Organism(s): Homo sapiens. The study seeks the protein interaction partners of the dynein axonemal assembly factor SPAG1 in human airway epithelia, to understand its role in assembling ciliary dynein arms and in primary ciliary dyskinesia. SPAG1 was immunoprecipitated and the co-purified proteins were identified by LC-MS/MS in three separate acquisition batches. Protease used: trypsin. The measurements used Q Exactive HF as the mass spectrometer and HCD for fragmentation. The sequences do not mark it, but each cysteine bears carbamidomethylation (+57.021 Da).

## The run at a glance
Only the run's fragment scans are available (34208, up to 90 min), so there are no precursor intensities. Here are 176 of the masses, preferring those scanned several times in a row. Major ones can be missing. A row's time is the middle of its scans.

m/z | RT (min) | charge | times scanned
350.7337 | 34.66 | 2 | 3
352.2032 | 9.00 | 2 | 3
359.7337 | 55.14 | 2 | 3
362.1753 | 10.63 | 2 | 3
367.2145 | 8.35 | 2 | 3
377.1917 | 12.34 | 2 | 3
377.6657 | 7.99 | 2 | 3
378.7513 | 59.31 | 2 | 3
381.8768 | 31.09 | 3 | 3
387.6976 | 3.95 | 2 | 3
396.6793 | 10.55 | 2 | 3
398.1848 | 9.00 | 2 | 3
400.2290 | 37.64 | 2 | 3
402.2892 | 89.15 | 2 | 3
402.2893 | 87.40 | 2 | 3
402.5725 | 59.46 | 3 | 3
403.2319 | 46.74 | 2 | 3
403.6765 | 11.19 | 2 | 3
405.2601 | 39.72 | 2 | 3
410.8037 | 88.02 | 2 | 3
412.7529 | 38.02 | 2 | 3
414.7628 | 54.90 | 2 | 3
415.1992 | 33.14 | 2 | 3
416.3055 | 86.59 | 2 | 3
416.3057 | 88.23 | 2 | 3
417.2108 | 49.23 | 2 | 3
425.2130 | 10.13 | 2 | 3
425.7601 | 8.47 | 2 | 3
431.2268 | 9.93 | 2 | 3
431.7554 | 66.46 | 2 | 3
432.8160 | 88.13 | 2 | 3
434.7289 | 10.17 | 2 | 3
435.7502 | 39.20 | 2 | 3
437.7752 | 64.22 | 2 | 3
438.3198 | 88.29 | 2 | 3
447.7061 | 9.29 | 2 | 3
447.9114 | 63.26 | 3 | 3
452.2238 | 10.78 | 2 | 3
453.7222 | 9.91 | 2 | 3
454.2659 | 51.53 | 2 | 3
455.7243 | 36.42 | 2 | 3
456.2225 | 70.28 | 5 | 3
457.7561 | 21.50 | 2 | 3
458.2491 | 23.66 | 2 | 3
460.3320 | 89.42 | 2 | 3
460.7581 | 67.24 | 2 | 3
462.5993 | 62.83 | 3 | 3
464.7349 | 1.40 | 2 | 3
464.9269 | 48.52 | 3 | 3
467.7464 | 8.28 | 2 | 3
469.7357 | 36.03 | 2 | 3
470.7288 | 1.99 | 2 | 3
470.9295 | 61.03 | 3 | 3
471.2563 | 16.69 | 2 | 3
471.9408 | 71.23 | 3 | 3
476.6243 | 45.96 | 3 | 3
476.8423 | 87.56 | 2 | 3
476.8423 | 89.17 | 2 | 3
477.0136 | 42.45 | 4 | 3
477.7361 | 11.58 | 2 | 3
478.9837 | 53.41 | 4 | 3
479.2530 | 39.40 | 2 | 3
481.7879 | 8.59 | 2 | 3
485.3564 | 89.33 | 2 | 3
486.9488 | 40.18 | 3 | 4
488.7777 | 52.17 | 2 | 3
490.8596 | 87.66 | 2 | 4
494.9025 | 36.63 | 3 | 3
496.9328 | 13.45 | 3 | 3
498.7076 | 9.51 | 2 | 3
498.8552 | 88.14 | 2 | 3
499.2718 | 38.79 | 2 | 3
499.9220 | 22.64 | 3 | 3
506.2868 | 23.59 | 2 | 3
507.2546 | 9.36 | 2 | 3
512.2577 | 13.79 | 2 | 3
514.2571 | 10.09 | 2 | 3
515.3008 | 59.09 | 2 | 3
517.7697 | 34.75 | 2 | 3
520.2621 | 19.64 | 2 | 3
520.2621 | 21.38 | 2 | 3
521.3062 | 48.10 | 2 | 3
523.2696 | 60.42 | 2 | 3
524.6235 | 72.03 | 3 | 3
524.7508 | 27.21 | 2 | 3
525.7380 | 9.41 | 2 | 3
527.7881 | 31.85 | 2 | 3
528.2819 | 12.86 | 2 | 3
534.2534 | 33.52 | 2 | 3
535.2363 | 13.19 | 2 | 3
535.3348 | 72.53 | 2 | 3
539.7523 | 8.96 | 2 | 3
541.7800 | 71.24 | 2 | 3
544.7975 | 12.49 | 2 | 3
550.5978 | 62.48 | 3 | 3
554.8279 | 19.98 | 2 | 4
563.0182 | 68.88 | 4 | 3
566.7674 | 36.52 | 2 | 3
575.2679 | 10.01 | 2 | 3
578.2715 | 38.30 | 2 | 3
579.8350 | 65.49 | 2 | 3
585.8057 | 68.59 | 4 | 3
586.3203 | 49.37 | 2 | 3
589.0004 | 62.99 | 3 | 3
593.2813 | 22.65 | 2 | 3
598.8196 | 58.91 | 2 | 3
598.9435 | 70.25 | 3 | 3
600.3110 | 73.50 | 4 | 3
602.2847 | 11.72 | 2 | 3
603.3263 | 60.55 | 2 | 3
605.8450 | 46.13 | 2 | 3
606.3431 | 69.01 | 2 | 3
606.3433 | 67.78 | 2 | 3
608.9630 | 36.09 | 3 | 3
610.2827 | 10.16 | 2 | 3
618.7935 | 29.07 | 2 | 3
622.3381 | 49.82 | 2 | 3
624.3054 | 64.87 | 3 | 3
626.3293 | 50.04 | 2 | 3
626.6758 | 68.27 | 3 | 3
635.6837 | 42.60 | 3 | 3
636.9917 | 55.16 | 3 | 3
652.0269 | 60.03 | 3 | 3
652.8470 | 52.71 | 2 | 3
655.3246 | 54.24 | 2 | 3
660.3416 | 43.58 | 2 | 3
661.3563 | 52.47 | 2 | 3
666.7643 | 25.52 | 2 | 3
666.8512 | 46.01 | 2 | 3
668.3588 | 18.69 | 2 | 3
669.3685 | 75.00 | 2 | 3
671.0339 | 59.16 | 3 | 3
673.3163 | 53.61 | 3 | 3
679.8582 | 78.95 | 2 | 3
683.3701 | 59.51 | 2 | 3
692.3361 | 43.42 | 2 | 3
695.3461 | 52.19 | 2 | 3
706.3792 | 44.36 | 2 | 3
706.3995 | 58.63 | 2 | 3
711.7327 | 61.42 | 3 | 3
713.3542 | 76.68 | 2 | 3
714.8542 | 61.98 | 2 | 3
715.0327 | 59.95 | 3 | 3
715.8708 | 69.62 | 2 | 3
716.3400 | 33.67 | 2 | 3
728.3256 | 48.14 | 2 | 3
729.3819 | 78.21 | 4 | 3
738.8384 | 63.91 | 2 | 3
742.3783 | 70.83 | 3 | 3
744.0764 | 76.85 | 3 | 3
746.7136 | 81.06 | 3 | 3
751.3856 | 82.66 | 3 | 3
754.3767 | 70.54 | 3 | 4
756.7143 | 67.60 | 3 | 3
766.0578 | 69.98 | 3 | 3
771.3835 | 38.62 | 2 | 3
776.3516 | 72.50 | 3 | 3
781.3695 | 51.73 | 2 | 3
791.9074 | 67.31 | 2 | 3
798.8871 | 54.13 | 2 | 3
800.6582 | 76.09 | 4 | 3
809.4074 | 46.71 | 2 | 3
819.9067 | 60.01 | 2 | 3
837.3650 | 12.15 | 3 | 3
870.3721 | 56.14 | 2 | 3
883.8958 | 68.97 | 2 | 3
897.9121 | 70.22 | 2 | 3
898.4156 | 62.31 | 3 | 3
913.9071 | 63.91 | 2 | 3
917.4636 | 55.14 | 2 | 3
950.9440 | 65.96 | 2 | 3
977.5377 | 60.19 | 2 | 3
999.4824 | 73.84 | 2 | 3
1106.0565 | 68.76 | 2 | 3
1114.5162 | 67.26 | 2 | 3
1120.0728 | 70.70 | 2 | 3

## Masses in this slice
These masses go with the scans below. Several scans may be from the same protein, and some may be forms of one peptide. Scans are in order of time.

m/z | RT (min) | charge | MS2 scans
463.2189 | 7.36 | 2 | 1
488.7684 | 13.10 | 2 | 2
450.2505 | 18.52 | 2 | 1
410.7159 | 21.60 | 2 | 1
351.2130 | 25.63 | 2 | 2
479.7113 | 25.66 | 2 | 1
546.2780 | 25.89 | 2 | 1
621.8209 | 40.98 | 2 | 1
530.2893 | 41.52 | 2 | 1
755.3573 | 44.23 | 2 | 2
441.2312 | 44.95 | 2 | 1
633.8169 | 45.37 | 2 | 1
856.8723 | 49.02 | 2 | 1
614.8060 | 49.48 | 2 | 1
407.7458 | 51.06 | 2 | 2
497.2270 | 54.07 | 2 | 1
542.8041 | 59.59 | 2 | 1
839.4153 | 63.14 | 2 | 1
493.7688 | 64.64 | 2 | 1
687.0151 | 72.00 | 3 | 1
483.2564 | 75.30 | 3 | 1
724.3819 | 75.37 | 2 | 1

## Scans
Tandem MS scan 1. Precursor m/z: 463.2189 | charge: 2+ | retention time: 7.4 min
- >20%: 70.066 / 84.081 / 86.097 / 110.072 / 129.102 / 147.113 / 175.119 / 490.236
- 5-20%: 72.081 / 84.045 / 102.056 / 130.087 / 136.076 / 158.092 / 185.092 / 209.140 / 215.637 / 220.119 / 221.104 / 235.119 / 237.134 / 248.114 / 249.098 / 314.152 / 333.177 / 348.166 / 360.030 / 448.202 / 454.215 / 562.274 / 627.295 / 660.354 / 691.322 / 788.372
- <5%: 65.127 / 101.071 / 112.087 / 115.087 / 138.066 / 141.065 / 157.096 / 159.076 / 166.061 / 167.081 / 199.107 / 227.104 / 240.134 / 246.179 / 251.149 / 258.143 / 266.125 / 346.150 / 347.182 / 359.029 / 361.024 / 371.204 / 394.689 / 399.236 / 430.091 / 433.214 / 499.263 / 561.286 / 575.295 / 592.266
Marked peaks:
| m/z | ion |
|---|---|
| 175.119 | y1 +R |
| 562.274 | y4 +CNL |
| 691.322 | y5 +E |
| 788.372 | y6 +P |
| 394.689 | y6++ |
| 235.119 | b2 +HP |
| 158.092 | y1-NH3 |
| 346.150 | b3-H2O |
| 454.215 | parent-H2O++ |
| 199.107 | internal-PE-CO |
| 227.104 | internal-PE |
| 70.066 | immonium P |
| 84.045 | immonium E-H2O |
| 86.097 | immonium L/I |
| 102.056 | immonium E |
| 110.072 | immonium H |
| 112.087 | immonium R-NH3 |
Shortlist:
  HPECNLR (prob. 0.98)

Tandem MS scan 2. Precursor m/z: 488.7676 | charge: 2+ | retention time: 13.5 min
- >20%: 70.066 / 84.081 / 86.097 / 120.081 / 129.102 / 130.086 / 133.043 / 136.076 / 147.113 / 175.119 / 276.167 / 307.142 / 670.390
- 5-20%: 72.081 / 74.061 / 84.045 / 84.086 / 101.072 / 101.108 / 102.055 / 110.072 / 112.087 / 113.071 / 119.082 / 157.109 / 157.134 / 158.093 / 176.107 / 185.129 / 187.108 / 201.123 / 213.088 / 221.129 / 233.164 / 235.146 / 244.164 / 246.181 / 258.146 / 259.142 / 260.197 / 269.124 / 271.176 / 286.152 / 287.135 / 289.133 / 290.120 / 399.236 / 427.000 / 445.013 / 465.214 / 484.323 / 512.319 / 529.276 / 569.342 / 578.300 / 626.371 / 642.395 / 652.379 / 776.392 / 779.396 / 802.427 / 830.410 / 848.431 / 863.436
Marked peaks:
| m/z | ion |
|---|---|
| 147.113 | y1 +K |
| 307.142 | y2 +C |
| 465.214 | y4 +GT |
| 578.300 | y5 +L |
| 286.152 | b2 +RE |
| 399.236 | b3 +I |
| 512.319 | b4 +L |
| 569.342 | b5 +G |
| 670.390 | b6 +T |
| 129.102 | y1-H2O |
| 130.086 | y1-NH3 |
| 289.133 | y2-H2O |
| 290.120 | y2-NH3 |
| 269.124 | b2-NH3 |
| 276.167 | b5-H2O++ |
| 652.379 | b6-H2O |
| 484.323 | a4 |
| 642.395 | a6 |
| 74.061 | immonium T |
| 84.045 | immonium E-H2O |
| 84.081 | immonium K-NH3 |
| 86.097 | immonium L/I |
| 101.108 | immonium K |
| 102.055 | immonium E |
| 112.087 | immonium R-NH3 |
| 133.043 | immonium C(cam) |
Shortlist:
  REILGTCK (prob. 0.99)

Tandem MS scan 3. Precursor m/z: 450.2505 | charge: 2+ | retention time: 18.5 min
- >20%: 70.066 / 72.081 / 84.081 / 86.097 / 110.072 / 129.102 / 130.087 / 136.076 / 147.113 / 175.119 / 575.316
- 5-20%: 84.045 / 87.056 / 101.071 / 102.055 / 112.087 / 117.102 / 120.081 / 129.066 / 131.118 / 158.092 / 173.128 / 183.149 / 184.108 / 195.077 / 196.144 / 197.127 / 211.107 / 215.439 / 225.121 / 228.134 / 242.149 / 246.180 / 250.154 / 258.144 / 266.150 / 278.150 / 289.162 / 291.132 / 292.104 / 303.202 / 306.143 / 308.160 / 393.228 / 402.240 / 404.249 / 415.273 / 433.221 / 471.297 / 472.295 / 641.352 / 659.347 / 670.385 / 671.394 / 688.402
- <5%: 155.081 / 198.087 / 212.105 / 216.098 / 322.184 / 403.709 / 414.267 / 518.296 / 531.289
Marked peaks:
| m/z | ion |
|---|---|
| 147.113 | y1 +K |
| 246.180 | y2 +V |
| 303.202 | y3 +G |
| 404.249 | y4 +T |
| 518.296 | y5 +N |
| 575.316 | y6 +G |
| 688.402 | y7 +I |
| 393.228 | y8++ +P |
| 212.105 | b2 +NP |
| 129.102 | y1-H2O |
| 130.087 | y1-NH3 |
| 670.385 | y7-H2O |
| 195.077 | b2-NH3 |
| 308.160 | b3-NH3 |
| 87.056 | a1 |
| 184.108 | a2 |
| 198.087 | internal-NT-H2O |
| 216.098 | internal-NT |
| 258.144 | internal-TGV |
| 70.066 | immonium P |
| 72.081 | immonium V |
| 84.081 | immonium K-NH3 |
| 86.097 | immonium L/I |
Shortlist:
  NPIGNTGVK (prob. 0.99)

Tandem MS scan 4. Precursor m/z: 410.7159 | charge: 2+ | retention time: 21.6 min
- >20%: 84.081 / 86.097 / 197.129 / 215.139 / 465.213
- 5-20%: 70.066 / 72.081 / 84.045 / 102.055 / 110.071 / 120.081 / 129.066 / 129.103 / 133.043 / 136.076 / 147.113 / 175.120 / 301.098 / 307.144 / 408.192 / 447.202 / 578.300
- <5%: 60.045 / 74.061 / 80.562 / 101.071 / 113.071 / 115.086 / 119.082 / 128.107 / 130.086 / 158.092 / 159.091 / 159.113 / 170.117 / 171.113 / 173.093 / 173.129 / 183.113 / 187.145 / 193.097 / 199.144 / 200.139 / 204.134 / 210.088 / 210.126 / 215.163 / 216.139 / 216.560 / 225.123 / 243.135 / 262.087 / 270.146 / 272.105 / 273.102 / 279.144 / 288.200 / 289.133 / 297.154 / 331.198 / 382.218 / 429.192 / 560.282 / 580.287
Compared with scan 2, this peptide measures about 156.10 Da lighter. Recurring here: that scan's y1, y2, y4 and y5. Moved by the same mass: that scan's b3 to 243.135 (b2 here).
Marked peaks:
| m/z | ion |
|---|---|
| 147.113 | y1 +K |
| 307.144 | y2 +C |
| 408.192 | y3 +T |
| 465.213 | y4 +G |
| 578.300 | y5 +L |
| 243.135 | b2 +EI |
| 129.103 | y1-H2O |
| 130.086 | y1-NH3 |
| 289.133 | y2-H2O |
| 447.202 | y4-H2O |
| 560.282 | y5-H2O |
| 225.123 | b2-H2O |
| 102.055 | a1 |
| 215.139 | a2 |
| 171.113 | internal-LG |
| 262.087 | internal-TC |
| 74.061 | immonium T |
| 84.045 | immonium E-H2O |
| 84.081 | immonium K-NH3 |
| 86.097 | immonium L/I |
| 133.043 | immonium C(cam) |
Shortlist:
  EILGTCK (prob. 0.98)

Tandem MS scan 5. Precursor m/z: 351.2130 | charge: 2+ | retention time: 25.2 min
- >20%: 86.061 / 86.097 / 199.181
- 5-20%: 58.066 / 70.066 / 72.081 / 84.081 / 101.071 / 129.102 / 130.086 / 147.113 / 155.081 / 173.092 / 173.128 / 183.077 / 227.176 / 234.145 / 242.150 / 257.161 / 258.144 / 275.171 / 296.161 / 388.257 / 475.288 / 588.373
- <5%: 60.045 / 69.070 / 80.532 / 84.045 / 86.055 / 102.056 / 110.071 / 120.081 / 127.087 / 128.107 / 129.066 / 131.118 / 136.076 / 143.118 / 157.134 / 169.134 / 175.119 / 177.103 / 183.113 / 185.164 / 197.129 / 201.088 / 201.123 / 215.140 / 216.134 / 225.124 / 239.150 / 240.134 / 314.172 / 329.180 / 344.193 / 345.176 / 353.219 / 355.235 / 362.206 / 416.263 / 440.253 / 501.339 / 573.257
Marked peaks:
| m/z | ion |
|---|---|
| 147.113 | y1 +K |
| 275.171 | y3 +AG |
| 388.257 | y4 +L |
| 501.339 | y5 +L |
| 588.373 | y6 +S |
| 201.088 | b2 +[Acetyl]-AS |
| 314.172 | b3 +L |
| 129.102 | y1-H2O |
| 130.086 | y1-NH3 |
| 257.161 | y3-H2O |
| 258.144 | y3-NH3 |
| 183.077 | b2-H2O |
| 296.161 | b3-H2O |
| 86.061 | a1 |
| 173.092 | a2 |
| 101.071 | internal-AG-CO |
| 129.066 | internal-AG |
| 173.128 | internal-SL-CO |
| 183.113 | internal-SL-H2O |
| 199.181 | internal-LL-CO |
| 201.123 | internal-SL |
| 227.176 | internal-LL |
| 242.150 | internal-LAG |
| 355.235 | internal-LLAG |
| 60.045 | immonium S |
| 84.081 | immonium K-NH3 |
| 86.097 | immonium L/I |
Shortlist:
  [Acetyl]-ASLLAGK (prob. 0.85)

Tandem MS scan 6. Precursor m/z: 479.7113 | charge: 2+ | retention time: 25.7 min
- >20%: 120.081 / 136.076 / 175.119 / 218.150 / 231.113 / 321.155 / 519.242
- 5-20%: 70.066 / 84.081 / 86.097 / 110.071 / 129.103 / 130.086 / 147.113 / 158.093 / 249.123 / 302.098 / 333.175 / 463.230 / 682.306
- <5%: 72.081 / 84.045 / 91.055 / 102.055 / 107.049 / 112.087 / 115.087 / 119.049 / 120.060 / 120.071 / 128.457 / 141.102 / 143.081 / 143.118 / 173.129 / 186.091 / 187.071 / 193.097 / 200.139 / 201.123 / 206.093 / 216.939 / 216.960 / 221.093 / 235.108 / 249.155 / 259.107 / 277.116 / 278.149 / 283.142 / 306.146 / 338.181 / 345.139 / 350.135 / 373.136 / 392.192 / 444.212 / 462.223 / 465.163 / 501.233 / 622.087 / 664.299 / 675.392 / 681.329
Marked peaks:
| m/z | ion |
|---|---|
| 147.113 | y1 +K |
| 218.150 | y2 +A |
| 333.175 | y3 +D |
| 462.223 | y4 +E |
| 519.242 | y5 +G |
| 682.306 | y6 +Y |
| 277.116 | b2 +EF |
| 129.103 | y1-H2O |
| 130.086 | y1-NH3 |
| 200.139 | y2-H2O |
| 201.123 | y2-NH3 |
| 444.212 | y4-H2O |
| 501.233 | y5-H2O |
| 664.299 | y6-H2O |
| 259.107 | b2-H2O |
| 102.055 | a1 |
| 249.123 | a2 |
| 187.071 | internal-GE |
| 193.097 | internal-YG-CO |
| 221.093 | internal-YG |
| 302.098 | internal-GED |
| 350.135 | internal-YGE |
| 373.136 | internal-GEDA |
| 465.163 | internal-YGED |
| 84.045 | immonium E-H2O |
| 84.081 | immonium K-NH3 |
| 120.081 | immonium F |
| 136.076 | immonium Y |
Shortlist:
  EFYGEDAK (prob. 0.99)

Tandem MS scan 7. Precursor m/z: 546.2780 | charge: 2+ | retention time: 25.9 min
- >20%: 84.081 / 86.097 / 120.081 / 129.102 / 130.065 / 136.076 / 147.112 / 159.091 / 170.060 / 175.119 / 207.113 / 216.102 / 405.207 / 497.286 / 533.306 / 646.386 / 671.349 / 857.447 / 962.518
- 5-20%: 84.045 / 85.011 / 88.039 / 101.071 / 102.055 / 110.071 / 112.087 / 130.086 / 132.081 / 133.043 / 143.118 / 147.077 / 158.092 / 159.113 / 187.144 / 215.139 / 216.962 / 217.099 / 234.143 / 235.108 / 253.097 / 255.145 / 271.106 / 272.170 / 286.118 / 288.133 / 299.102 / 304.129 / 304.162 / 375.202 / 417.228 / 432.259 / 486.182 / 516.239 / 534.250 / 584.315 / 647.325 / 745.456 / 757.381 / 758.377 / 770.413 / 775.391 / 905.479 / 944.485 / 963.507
Marked peaks:
| m/z | ion |
|---|---|
| 175.119 | y1 +R |
| 272.170 | y2 +P |
| 497.286 | y4 +PQ |
| 584.315 | y5 +S |
| 671.349 | y6 +S |
| 770.413 | y7 +V |
| 857.447 | y8 +S |
| 944.485 | y9 +S |
| 235.108 | b2 +FS |
| 158.092 | y1-NH3 |
| 255.145 | y2-NH3 |
| 217.099 | b2-H2O |
| 304.129 | b3-H2O |
| 207.113 | a2 |
| 84.045 | immonium Q-NH3 |
| 101.071 | immonium Q |
| 112.087 | immonium R-NH3 |
| 120.081 | immonium F |
Shortlist:
  FSSVSSPQPR (prob. 0.99)
Looks chimeric with: KGCVITISGR (2+), giving y4 432.259, y5 533.306, y6 646.386, y7 745.456

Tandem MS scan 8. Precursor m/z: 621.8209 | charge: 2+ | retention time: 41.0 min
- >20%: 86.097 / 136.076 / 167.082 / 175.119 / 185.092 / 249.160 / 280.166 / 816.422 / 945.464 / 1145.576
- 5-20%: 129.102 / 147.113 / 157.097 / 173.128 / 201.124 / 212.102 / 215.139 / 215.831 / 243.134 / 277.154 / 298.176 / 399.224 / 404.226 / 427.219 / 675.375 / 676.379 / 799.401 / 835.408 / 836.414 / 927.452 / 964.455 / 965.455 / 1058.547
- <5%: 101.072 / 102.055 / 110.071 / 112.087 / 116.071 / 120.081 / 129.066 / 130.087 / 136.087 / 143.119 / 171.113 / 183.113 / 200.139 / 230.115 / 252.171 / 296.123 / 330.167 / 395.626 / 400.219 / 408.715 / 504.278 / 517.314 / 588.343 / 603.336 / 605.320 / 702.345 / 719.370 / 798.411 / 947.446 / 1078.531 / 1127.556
Marked peaks:
| m/z | ion |
|---|---|
| 175.119 | y1 +R |
| 504.278 | y4 +SLE |
| 605.320 | y5 +T |
| 719.370 | y6 +N |
| 816.422 | y7 +P |
| 408.715 | y7++ |
| 945.464 | y8 +E |
| 1058.547 | y9 +L |
| 1145.576 | y10 +S |
| 185.092 | b2 +PS |
| 298.176 | b3 +L |
| 427.219 | b4 +E |
| 400.219 | y3-NH3 |
| 702.345 | y6-NH3 |
| 798.411 | y7-H2O |
| 799.401 | y7-NH3 |
| 927.452 | y8-H2O |
| 167.082 | b2-H2O |
| 280.166 | b3-H2O |
| 157.097 | a2 |
| 399.224 | a4 |
| 173.128 | internal-SL-CO |
| 183.113 | internal-SL-H2O |
| 201.124 | internal-SL |
| 212.102 | internal-PN |
| 215.139 | internal-LE-CO |
| 243.134 | internal-LE |
| 330.167 | internal-SLE |
| 86.097 | immonium L/I |
| 102.055 | immonium E |
| 112.087 | immonium R-NH3 |
Shortlist:
  PSLEPNTSLER (prob. 0.99)

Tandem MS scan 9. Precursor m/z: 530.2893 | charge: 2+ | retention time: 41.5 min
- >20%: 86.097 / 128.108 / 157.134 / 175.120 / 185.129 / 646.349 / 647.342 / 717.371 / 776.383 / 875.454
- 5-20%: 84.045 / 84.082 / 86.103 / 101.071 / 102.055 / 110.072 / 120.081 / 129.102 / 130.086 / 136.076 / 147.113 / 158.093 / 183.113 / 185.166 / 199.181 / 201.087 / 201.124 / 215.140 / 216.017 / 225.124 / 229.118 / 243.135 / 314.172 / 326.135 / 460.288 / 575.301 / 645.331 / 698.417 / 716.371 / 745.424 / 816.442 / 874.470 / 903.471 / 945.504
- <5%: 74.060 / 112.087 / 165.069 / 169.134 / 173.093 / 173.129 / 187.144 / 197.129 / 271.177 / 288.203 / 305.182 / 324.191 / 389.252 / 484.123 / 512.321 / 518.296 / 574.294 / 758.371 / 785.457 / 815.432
Marked peaks:
| m/z | ion |
|---|---|
| 175.120 | y1 +R |
| 389.252 | y3 +IT |
| 518.296 | y4 +E |
| 647.342 | y5 +E |
| 776.383 | y6 +E |
| 875.454 | y7 +V |
| 185.129 | b2 +AL |
| 158.093 | y1-NH3 |
| 758.371 | y6-H2O |
| 157.134 | a2 |
| 187.144 | internal-IT-CO |
| 197.129 | internal-IT-H2O |
| 201.124 | internal-VE-CO |
| 215.140 | internal-IT |
| 225.124 | internal-EI-H2O |
| 229.118 | internal-VE |
| 243.135 | internal-EI |
| 74.060 | immonium T |
| 84.045 | immonium E-H2O |
| 86.097 | immonium L/I |
| 102.055 | immonium E |
| 112.087 | immonium R-NH3 |
Shortlist:
  ALVEEEITR (prob. 0.98)

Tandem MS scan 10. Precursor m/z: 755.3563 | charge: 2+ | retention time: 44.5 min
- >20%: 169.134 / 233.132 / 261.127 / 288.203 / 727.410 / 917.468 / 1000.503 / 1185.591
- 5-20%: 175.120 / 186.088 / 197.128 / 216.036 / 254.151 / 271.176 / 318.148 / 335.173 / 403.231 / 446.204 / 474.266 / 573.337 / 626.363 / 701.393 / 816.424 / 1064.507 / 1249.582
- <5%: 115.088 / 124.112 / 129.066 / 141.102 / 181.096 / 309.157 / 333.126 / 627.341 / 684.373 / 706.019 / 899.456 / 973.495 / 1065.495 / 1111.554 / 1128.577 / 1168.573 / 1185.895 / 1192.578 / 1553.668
Marked peaks:
| m/z | ion |
|---|---|
| 175.120 | y1 +R |
| 288.203 | y2 +L |
| 403.231 | y3 +D |
| 474.266 | y4 +A |
| 573.337 | y5 +V |
| 701.393 | y6 +Q |
| 816.424 | y7 +D |
| 917.468 | y8 +T |
| 1064.507 | y9 +M[Oxidation] |
| 1192.578 | y10 +Q |
| 1249.582 | y11 +G |
| 261.127 | b2 +M[Oxidation]L |
| 318.148 | b3 +G |
| 446.204 | b4 +Q |
| 271.176 | y2-NH3 |
| 684.373 | y6-NH3 |
| 899.456 | y8-H2O |
| 1000.503 | y9-CH4SO |
| 1185.591 | y11-CH4SO |
| 197.128 | b2-CH4SO |
| 254.151 | b3-CH4SO |
| 233.132 | a2 |
| 186.088 | internal-GQ |
| 333.126 | internal-GQM[Oxidation] |
Shortlist:
  M[Oxidation]LGQM[Oxidation]TDQVADLR (prob. 0.99)

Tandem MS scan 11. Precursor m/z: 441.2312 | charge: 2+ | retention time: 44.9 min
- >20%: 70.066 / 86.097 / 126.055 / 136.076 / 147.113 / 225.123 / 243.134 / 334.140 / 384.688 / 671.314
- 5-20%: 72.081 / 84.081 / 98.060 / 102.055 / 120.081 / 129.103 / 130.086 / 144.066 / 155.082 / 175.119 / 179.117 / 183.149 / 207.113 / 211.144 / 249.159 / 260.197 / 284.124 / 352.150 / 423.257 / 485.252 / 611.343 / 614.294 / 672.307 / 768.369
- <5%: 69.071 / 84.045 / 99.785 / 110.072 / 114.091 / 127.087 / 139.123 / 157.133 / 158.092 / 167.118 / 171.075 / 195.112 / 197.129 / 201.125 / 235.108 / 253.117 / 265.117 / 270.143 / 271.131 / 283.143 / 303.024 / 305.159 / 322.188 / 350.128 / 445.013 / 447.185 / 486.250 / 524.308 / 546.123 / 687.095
Marked peaks:
| m/z | ion |
|---|---|
| 175.119 | y1 +R |
| 322.188 | y2 +F |
| 485.252 | y3 +Y |
| 614.294 | y4 +E |
| 671.314 | y5 +G |
| 768.369 | y6 +P |
| 384.688 | y6++ |
| 211.144 | b2 +LP |
| 158.092 | y1-NH3 |
| 305.159 | y2-NH3 |
| 183.149 | a2 |
| 127.087 | internal-PG-CO |
| 155.082 | internal-PG |
| 284.124 | internal-PGE |
| 447.185 | internal-PGEY |
| 70.066 | immonium P |
| 84.045 | immonium E-H2O |
| 86.097 | immonium L/I |
| 102.055 | immonium E |
| 120.081 | immonium F |
| 136.076 | immonium Y |
Shortlist:
  LPGEYFR (prob. 0.99)

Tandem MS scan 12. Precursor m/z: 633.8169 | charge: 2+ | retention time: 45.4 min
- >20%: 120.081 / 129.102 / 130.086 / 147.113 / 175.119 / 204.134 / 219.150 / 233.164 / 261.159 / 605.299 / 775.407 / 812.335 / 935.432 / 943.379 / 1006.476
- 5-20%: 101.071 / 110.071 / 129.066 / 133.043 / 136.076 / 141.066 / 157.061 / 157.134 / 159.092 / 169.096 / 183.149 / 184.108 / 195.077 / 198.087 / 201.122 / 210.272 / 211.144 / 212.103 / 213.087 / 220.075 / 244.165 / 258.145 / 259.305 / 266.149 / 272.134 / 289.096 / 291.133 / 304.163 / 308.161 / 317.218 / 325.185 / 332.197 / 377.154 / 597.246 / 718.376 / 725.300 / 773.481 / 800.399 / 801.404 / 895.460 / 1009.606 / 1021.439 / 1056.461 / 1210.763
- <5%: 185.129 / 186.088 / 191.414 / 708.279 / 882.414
Marked peaks:
| m/z | ion |
|---|---|
| 175.119 | y1 +R |
| 605.299 | y6 |
| 718.376 | y7 +I |
| 775.407 | y8 +G |
| 935.432 | y9 +C |
| 1006.476 | y10 +A |
| 261.159 | b2 +LF |
| 332.197 | b3 +A |
| 272.134 | y2-NH3 |
| 233.164 | a2 |
| 258.145 | internal-IGS |
| 289.096 | internal-ACG |
| 120.081 | immonium F |
| 133.043 | immonium C(cam) |
Shortlist:
  LFACGIGSTANR (prob. 0.99)
Looks chimeric with: NPIMSQCFDR (2+), giving b2 212.103, b3 325.185, y4 597.246, y5 725.300, y6 812.335, y7 943.379, y8 1056.461

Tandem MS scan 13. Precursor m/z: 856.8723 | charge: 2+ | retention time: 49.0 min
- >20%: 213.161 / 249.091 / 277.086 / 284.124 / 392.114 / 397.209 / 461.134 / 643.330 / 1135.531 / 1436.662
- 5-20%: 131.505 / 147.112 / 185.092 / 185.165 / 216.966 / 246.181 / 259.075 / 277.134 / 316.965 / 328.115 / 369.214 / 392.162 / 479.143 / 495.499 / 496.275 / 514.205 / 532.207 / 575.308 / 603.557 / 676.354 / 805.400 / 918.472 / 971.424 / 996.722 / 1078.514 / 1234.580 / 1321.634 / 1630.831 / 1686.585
Marked peaks:
| m/z | ion |
|---|---|
| 147.112 | y1 +K |
| 246.181 | y2 +V |
| 575.308 | y5 +AEE |
| 676.354 | y6 +T |
| 805.400 | y7 +E |
| 918.472 | y8 +L |
| 1078.514 | y9 +C |
| 1135.531 | y10 +G |
| 1234.580 | y11 +V |
| 1321.634 | y12 +S |
| 1436.662 | y13 +D |
| 277.086 | b2 +M[Oxidation]E |
| 392.114 | b3 +D |
| 479.143 | b4 +S |
| 259.075 | b2-H2O |
| 328.115 | b3-CH4SO |
| 461.134 | b4-H2O |
| 249.091 | a2 |
Shortlist:
  M[Oxidation]EDSVGCLETAEEVK (prob. 0.99)

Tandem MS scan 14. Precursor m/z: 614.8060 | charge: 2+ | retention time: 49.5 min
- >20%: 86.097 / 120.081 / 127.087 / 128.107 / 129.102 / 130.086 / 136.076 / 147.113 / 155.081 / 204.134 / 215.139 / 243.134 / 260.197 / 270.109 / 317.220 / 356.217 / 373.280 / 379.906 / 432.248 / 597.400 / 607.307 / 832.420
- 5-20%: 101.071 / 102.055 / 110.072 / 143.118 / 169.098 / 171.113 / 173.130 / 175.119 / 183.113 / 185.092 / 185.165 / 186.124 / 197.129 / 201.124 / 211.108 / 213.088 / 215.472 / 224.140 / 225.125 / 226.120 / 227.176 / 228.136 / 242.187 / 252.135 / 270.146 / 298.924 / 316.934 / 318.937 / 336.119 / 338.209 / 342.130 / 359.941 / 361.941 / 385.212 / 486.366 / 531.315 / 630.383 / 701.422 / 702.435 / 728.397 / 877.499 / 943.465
Marked peaks:
| m/z | ion |
|---|---|
| 147.113 | y1 +K |
| 204.134 | y2 +G |
| 317.220 | y3 +L |
| 432.248 | y4 +D |
| 531.315 | y5 +V |
| 630.383 | y6 +V |
| 701.422 | y7 +A |
| 155.081 | b2 +GP |
| 270.109 | b3 +D |
| 129.102 | y1-H2O |
| 130.086 | y1-NH3 |
| 186.124 | y2-H2O |
| 127.087 | a2 |
| 342.130 | internal-PDE |
| 385.212 | internal-AVVD |
| 86.097 | immonium L/I |
| 102.055 | immonium E |
Shortlist:
  GPDEEAVVDLGK (prob. 0.99)

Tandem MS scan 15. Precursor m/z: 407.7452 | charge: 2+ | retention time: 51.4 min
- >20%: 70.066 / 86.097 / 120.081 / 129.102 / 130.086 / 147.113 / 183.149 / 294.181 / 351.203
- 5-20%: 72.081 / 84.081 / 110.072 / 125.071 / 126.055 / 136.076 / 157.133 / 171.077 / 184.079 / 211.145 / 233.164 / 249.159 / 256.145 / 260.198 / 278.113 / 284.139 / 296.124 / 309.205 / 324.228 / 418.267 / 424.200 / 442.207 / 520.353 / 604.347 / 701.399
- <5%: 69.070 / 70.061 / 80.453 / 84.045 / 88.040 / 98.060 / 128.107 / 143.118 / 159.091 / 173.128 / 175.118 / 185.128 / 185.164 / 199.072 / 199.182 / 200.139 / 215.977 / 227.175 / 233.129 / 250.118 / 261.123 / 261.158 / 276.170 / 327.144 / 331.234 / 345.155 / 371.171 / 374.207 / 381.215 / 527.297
Marked peaks:
| m/z | ion |
|---|---|
| 147.113 | y1 +K |
| 260.198 | y2 +L |
| 331.234 | y3 +A |
| 418.267 | y4 +S |
| 604.347 | y5 +W |
| 701.399 | y6 +P |
| 351.203 | y6++ |
| 211.145 | b2 +IP |
| 129.102 | y1-H2O |
| 130.086 | y1-NH3 |
| 183.149 | a2 |
| 157.133 | internal-AL-CO |
| 185.128 | internal-AL |
| 256.145 | internal-PW-CO |
| 284.139 | internal-PW |
| 327.144 | internal-WSA-H2O |
| 345.155 | internal-WSA |
| 371.171 | internal-PWS |
| 442.207 | internal-PWSA |
| 70.066 | immonium P |
| 84.081 | immonium K-NH3 |
| 86.097 | immonium L/I |
| 159.091 | immonium W |
Shortlist:
  IPWSALK (prob. 0.99)

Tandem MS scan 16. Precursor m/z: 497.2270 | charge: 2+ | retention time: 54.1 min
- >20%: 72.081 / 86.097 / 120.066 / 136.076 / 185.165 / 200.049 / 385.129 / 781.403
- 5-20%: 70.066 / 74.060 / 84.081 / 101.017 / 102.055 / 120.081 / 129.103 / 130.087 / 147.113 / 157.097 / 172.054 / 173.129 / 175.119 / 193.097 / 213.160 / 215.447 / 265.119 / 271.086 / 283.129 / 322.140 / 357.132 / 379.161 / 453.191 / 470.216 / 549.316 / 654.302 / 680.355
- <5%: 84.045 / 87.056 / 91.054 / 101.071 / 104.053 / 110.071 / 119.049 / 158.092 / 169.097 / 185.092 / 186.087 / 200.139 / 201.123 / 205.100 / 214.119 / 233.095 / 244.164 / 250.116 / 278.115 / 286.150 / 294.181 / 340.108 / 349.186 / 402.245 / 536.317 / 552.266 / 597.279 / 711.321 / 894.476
Marked peaks: no ion series assigned
Shortlist: none found

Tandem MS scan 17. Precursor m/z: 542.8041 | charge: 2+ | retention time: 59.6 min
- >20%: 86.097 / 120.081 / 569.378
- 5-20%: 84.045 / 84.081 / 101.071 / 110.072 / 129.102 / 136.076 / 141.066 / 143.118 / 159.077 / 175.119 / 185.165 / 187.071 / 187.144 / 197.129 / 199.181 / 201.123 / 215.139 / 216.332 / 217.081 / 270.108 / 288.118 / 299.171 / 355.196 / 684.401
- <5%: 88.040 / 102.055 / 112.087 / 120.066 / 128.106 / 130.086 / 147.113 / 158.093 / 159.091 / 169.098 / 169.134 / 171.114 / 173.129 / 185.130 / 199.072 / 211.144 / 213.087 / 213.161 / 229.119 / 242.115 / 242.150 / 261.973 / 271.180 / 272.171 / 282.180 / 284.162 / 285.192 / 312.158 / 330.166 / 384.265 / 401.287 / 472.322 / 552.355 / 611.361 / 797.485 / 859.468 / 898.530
Marked peaks:
| m/z | ion |
|---|---|
| 175.119 | y1 +R |
| 401.287 | y3 +LL |
| 472.322 | y4 +A |
| 569.378 | y5 +P |
| 285.192 | y5++ |
| 684.401 | y6 +D |
| 797.485 | y7 +L |
| 898.530 | y8 +T |
| 187.071 | b2 +AD |
| 288.118 | b3 +T |
| 158.093 | y1-NH3 |
| 271.180 | y2-NH3 |
| 384.265 | y3-NH3 |
| 552.355 | y5-NH3 |
| 270.108 | b3-H2O |
| 159.077 | a2 |
| 169.098 | internal-PA |
| 185.130 | internal-AL |
| 187.144 | internal-TL-CO |
| 197.129 | internal-TL-H2O |
| 199.072 | internal-DT-H2O |
| 201.123 | internal-LD-CO |
| 213.087 | internal-DP |
| 215.139 | internal-TL |
| 217.081 | internal-DT |
| 229.119 | internal-LD |
| 282.180 | internal-PAL |
| 330.166 | internal-DTL |
| 86.097 | immonium L/I |
| 88.040 | immonium D |
| 112.087 | immonium R-NH3 |
Shortlist:
  ADTLDPALLR (prob. 0.99)

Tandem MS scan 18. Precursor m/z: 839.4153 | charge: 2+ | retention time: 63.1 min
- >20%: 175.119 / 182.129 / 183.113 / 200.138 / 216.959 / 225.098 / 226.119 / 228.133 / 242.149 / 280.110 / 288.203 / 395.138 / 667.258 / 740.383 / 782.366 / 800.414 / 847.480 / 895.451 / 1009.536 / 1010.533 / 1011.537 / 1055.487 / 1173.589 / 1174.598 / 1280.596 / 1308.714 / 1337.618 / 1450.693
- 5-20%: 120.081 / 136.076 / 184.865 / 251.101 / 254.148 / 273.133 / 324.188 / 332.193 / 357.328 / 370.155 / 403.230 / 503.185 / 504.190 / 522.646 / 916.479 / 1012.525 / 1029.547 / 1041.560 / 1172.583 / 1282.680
Marked peaks:
| m/z | ion |
|---|---|
| 175.119 | y1 +R |
| 403.230 | y3 +VE |
| 782.366 | y6 +SYE |
| 895.451 | y7 +L |
| 1055.487 | y8 +C |
| 1280.596 | y10 +PQ |
| 1337.618 | y11 +G |
| 1450.693 | y12 +L |
| 228.133 | b2 +QV |
| 324.188 | b3-NH3 |
| 200.138 | a2 |
| 136.076 | immonium Y |
Shortlist:
  QVLGPQCLSYEVER (prob. 0.99)

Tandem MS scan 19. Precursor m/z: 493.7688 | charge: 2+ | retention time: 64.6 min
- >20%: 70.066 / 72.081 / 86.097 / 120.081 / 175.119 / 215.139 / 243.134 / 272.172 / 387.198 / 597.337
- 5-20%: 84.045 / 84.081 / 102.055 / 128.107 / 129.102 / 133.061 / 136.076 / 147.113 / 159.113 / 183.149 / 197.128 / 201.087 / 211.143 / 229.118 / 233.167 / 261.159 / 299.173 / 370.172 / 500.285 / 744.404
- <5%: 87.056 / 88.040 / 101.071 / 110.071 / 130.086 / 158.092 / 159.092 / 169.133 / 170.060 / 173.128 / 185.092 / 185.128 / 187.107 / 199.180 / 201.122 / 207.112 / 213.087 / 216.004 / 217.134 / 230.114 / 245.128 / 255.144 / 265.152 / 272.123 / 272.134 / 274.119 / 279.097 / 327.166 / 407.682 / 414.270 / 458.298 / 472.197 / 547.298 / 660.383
Marked peaks:
| m/z | ion |
|---|---|
| 175.119 | y1 +R |
| 387.198 | y3 +PD |
| 500.285 | y4 +L |
| 597.337 | y5 +P |
| 299.173 | y5++ |
| 744.404 | y6 +F |
| 243.134 | b2 +IE |
| 158.092 | y1-NH3 |
| 272.134 | y2-H2O |
| 370.172 | y3-NH3 |
| 215.139 | a2 |
| 183.149 | internal-PL-CO |
| 185.092 | internal-PD-CO |
| 211.143 | internal-PL |
| 213.087 | internal-PD |
| 217.134 | internal-FP-CO |
| 245.128 | internal-FP |
| 70.066 | immonium P |
| 84.045 | immonium E-H2O |
| 86.097 | immonium L/I |
| 88.040 | immonium D |
| 102.055 | immonium E |
| 120.081 | immonium F |
Shortlist:
  IEFPLPDR (prob. 0.99)

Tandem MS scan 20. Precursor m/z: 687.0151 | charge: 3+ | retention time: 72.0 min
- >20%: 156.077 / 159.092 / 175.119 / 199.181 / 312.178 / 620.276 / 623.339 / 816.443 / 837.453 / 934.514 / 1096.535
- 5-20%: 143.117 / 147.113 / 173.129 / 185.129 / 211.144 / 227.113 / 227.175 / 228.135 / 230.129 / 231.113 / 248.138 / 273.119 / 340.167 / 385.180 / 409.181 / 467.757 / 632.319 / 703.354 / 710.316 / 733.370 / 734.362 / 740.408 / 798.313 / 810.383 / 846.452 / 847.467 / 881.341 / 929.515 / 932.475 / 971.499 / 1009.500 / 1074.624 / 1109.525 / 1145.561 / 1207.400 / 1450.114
Marked peaks:
| m/z | ion |
|---|---|
| 175.119 | y1 +R |
| 312.178 | y2 +H |
| 740.408 | y6 |
| 837.453 | y7 +P |
| 934.514 | y8 +P |
| 467.757 | y8++ |
| 798.313 | b7 |
| 881.341 | b8-H2O |
| 623.339 | internal-PPSLLD |
Shortlist:
  ANTM[Oxidation]SNYTLLPPSLLDHR (prob. 0.90)

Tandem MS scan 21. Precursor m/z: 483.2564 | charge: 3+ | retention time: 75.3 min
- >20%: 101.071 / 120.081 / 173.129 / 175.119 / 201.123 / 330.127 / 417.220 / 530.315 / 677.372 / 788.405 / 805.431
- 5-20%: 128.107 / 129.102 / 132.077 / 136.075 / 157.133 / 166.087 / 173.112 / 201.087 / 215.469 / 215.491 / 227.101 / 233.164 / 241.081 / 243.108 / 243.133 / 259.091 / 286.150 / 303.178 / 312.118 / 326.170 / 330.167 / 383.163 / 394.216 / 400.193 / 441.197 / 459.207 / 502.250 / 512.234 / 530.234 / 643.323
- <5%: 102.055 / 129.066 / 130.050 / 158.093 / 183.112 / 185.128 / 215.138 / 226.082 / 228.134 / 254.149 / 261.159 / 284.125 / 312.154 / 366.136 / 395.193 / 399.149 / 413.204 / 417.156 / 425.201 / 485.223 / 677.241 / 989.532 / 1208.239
Marked peaks:
| m/z | ion |
|---|---|
| 175.119 | y1 +R |
| 303.178 | y2 +Q |
| 417.220 | y3 +N |
| 677.372 | y5 +FI |
| 805.431 | y6 +Q |
| 201.123 | b2 +SL |
| 330.167 | b3 +E |
| 459.207 | b4 +E |
| 643.323 | b6 +AI |
| 158.093 | y1-NH3 |
| 286.150 | y2-NH3 |
| 400.193 | y3-NH3 |
| 788.405 | y6-NH3 |
| 183.112 | b2-H2O |
| 312.154 | b3-H2O |
| 441.197 | b4-H2O |
| 512.234 | b5-H2O |
| 173.129 | a2 |
| 157.133 | internal-AI-CO |
| 185.128 | internal-AI |
| 201.087 | internal-EA |
| 215.138 | internal-LE-CO |
| 228.134 | internal-IN |
| 233.164 | internal-FI-CO |
| 241.081 | internal-EE-H2O |
| 243.108 | internal-NQ |
| 243.133 | internal-LE |
| 259.091 | internal-EE |
| 261.159 | internal-FI |
| 312.118 | internal-EEA-H2O |
| 330.127 | internal-EEA |
| 101.071 | immonium Q |
| 102.055 | immonium E |
| 120.081 | immonium F |
Shortlist:
  SLEEAIQFINQR (prob. 0.99)

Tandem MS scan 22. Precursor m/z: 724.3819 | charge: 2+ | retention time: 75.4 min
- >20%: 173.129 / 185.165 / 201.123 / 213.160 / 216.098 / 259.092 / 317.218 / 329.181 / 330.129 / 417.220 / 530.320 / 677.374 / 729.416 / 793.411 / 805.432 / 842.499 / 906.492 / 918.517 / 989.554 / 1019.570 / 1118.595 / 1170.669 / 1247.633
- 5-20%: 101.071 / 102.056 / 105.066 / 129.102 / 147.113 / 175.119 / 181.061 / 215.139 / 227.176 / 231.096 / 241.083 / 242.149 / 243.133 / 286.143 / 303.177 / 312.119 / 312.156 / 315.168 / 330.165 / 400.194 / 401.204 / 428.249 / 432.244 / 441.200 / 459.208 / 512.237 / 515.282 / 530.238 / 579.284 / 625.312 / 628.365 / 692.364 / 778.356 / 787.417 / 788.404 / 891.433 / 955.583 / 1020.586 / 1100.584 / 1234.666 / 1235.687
Same neutral mass as scan 21, in a different charge state and at about the same time. Recurring here: scan 21's b2, b3, b4, y1, y2, y3, y5 and y6.
Marked peaks:
| m/z | ion |
|---|---|
| 175.119 | y1 +R |
| 303.177 | y2 +Q |
| 417.220 | y3 +N |
| 677.374 | y5 +FI |
| 805.432 | y6 +Q |
| 918.517 | y7 +I |
| 989.554 | y8 +A |
| 1118.595 | y9 +E |
| 1247.633 | y10 +E |
| 201.123 | b2 +SL |
| 330.165 | b3 +E |
| 459.208 | b4 +E |
| 400.194 | y3-NH3 |
| 788.404 | y6-NH3 |
| 1100.584 | y9-H2O |
| 312.156 | b3-H2O |
| 441.200 | b4-H2O |
| 512.237 | b5-H2O |
| 173.129 | a2 |
| 215.139 | internal-LE-CO |
| 231.096 | internal-EE-CO |
| 241.083 | internal-EE-H2O |
| 242.149 | internal-IQ |
| 243.133 | internal-LE |
| 259.092 | internal-EE |
| 312.119 | internal-EEA-H2O |
| 330.129 | internal-EEA |
| 101.071 | immonium Q |
| 102.056 | immonium E |
Shortlist:
  SLEEAIQFINQR (prob. 0.99)

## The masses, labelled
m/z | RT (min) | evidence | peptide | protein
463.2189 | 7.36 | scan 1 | HPECNLR | NLRP2
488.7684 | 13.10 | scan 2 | REILGTCK | VCL
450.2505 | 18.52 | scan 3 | NPIGNTGVK | NLRP2
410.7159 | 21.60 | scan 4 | EILGTCK | VCL (or a close relative)
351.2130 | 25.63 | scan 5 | [Acetyl]-ASLLAGK | ACOT1 (or a close relative)
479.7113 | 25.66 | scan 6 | EFYGEDAK | ALDH3A1
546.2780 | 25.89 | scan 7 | FSSVSSPQPR | NHSL3
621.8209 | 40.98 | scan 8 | PSLEPNTSLER | SULT2B1
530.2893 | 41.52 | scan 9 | ALVEEEITR | GAK
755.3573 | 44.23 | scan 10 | M[Oxidation]LGQM[Oxidation]TDQVADLR | VCL
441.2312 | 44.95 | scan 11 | LPGEYFR | SULT2B1
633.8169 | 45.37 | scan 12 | LFACGIGSTANR | PARP4
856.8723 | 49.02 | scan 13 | M[Oxidation]EDSVGCLETAEEVK | MYH9
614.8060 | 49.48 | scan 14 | GPDEEAVVDLGK | SLC4A7
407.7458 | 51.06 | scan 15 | IPWSALK | DYNC1H1
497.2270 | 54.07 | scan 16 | no label | -
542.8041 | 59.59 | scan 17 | ADTLDPALLR | PSMC4
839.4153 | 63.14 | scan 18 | QVLGPQCLSYEVER | PADI1
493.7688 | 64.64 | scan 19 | IEFPLPDR | PSMC4
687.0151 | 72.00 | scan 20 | ANTM[Oxidation]SNYTLLPPSLLDHR | SULT2B1
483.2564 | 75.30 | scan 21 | SLEEAIQFINQR | ALDH3A1
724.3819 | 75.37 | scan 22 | SLEEAIQFINQR | ALDH3A1

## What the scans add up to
- Scans 1 and 3: 2 peptides of NACHT, LRR and PYD domains-containing protein 2 (NLRP2, Q9NX02). These scans cover residues 780-786 and 878-886 of its 1062 residues.
- Scans 2, 4 and 10: 3 peptides of Vinculin (VCL, P18206). These scans cover residues 319-339 of its 1134 residues. 1 of the peptides could also come from a close relative.
- Scans 6, 21 and 22: 2 peptides of Aldehyde dehydrogenase, dimeric NADP-preferring (ALDH3A1, P30838). These scans cover residues 270-277 and 347-358 of its 453 residues.
- Scans 8, 11 and 20: 3 peptides of Sulfotransferase 2B1 (SULT2B1, O00204). These scans cover residues 27-33, 251-268 and 331-341 of its 365 residues.
- Scans 17 and 19: 2 peptides of 26S proteasome regulatory subunit 6B (PSMC4, P43686). These scans cover residues 314-323 and 331-338 of its 418 residues.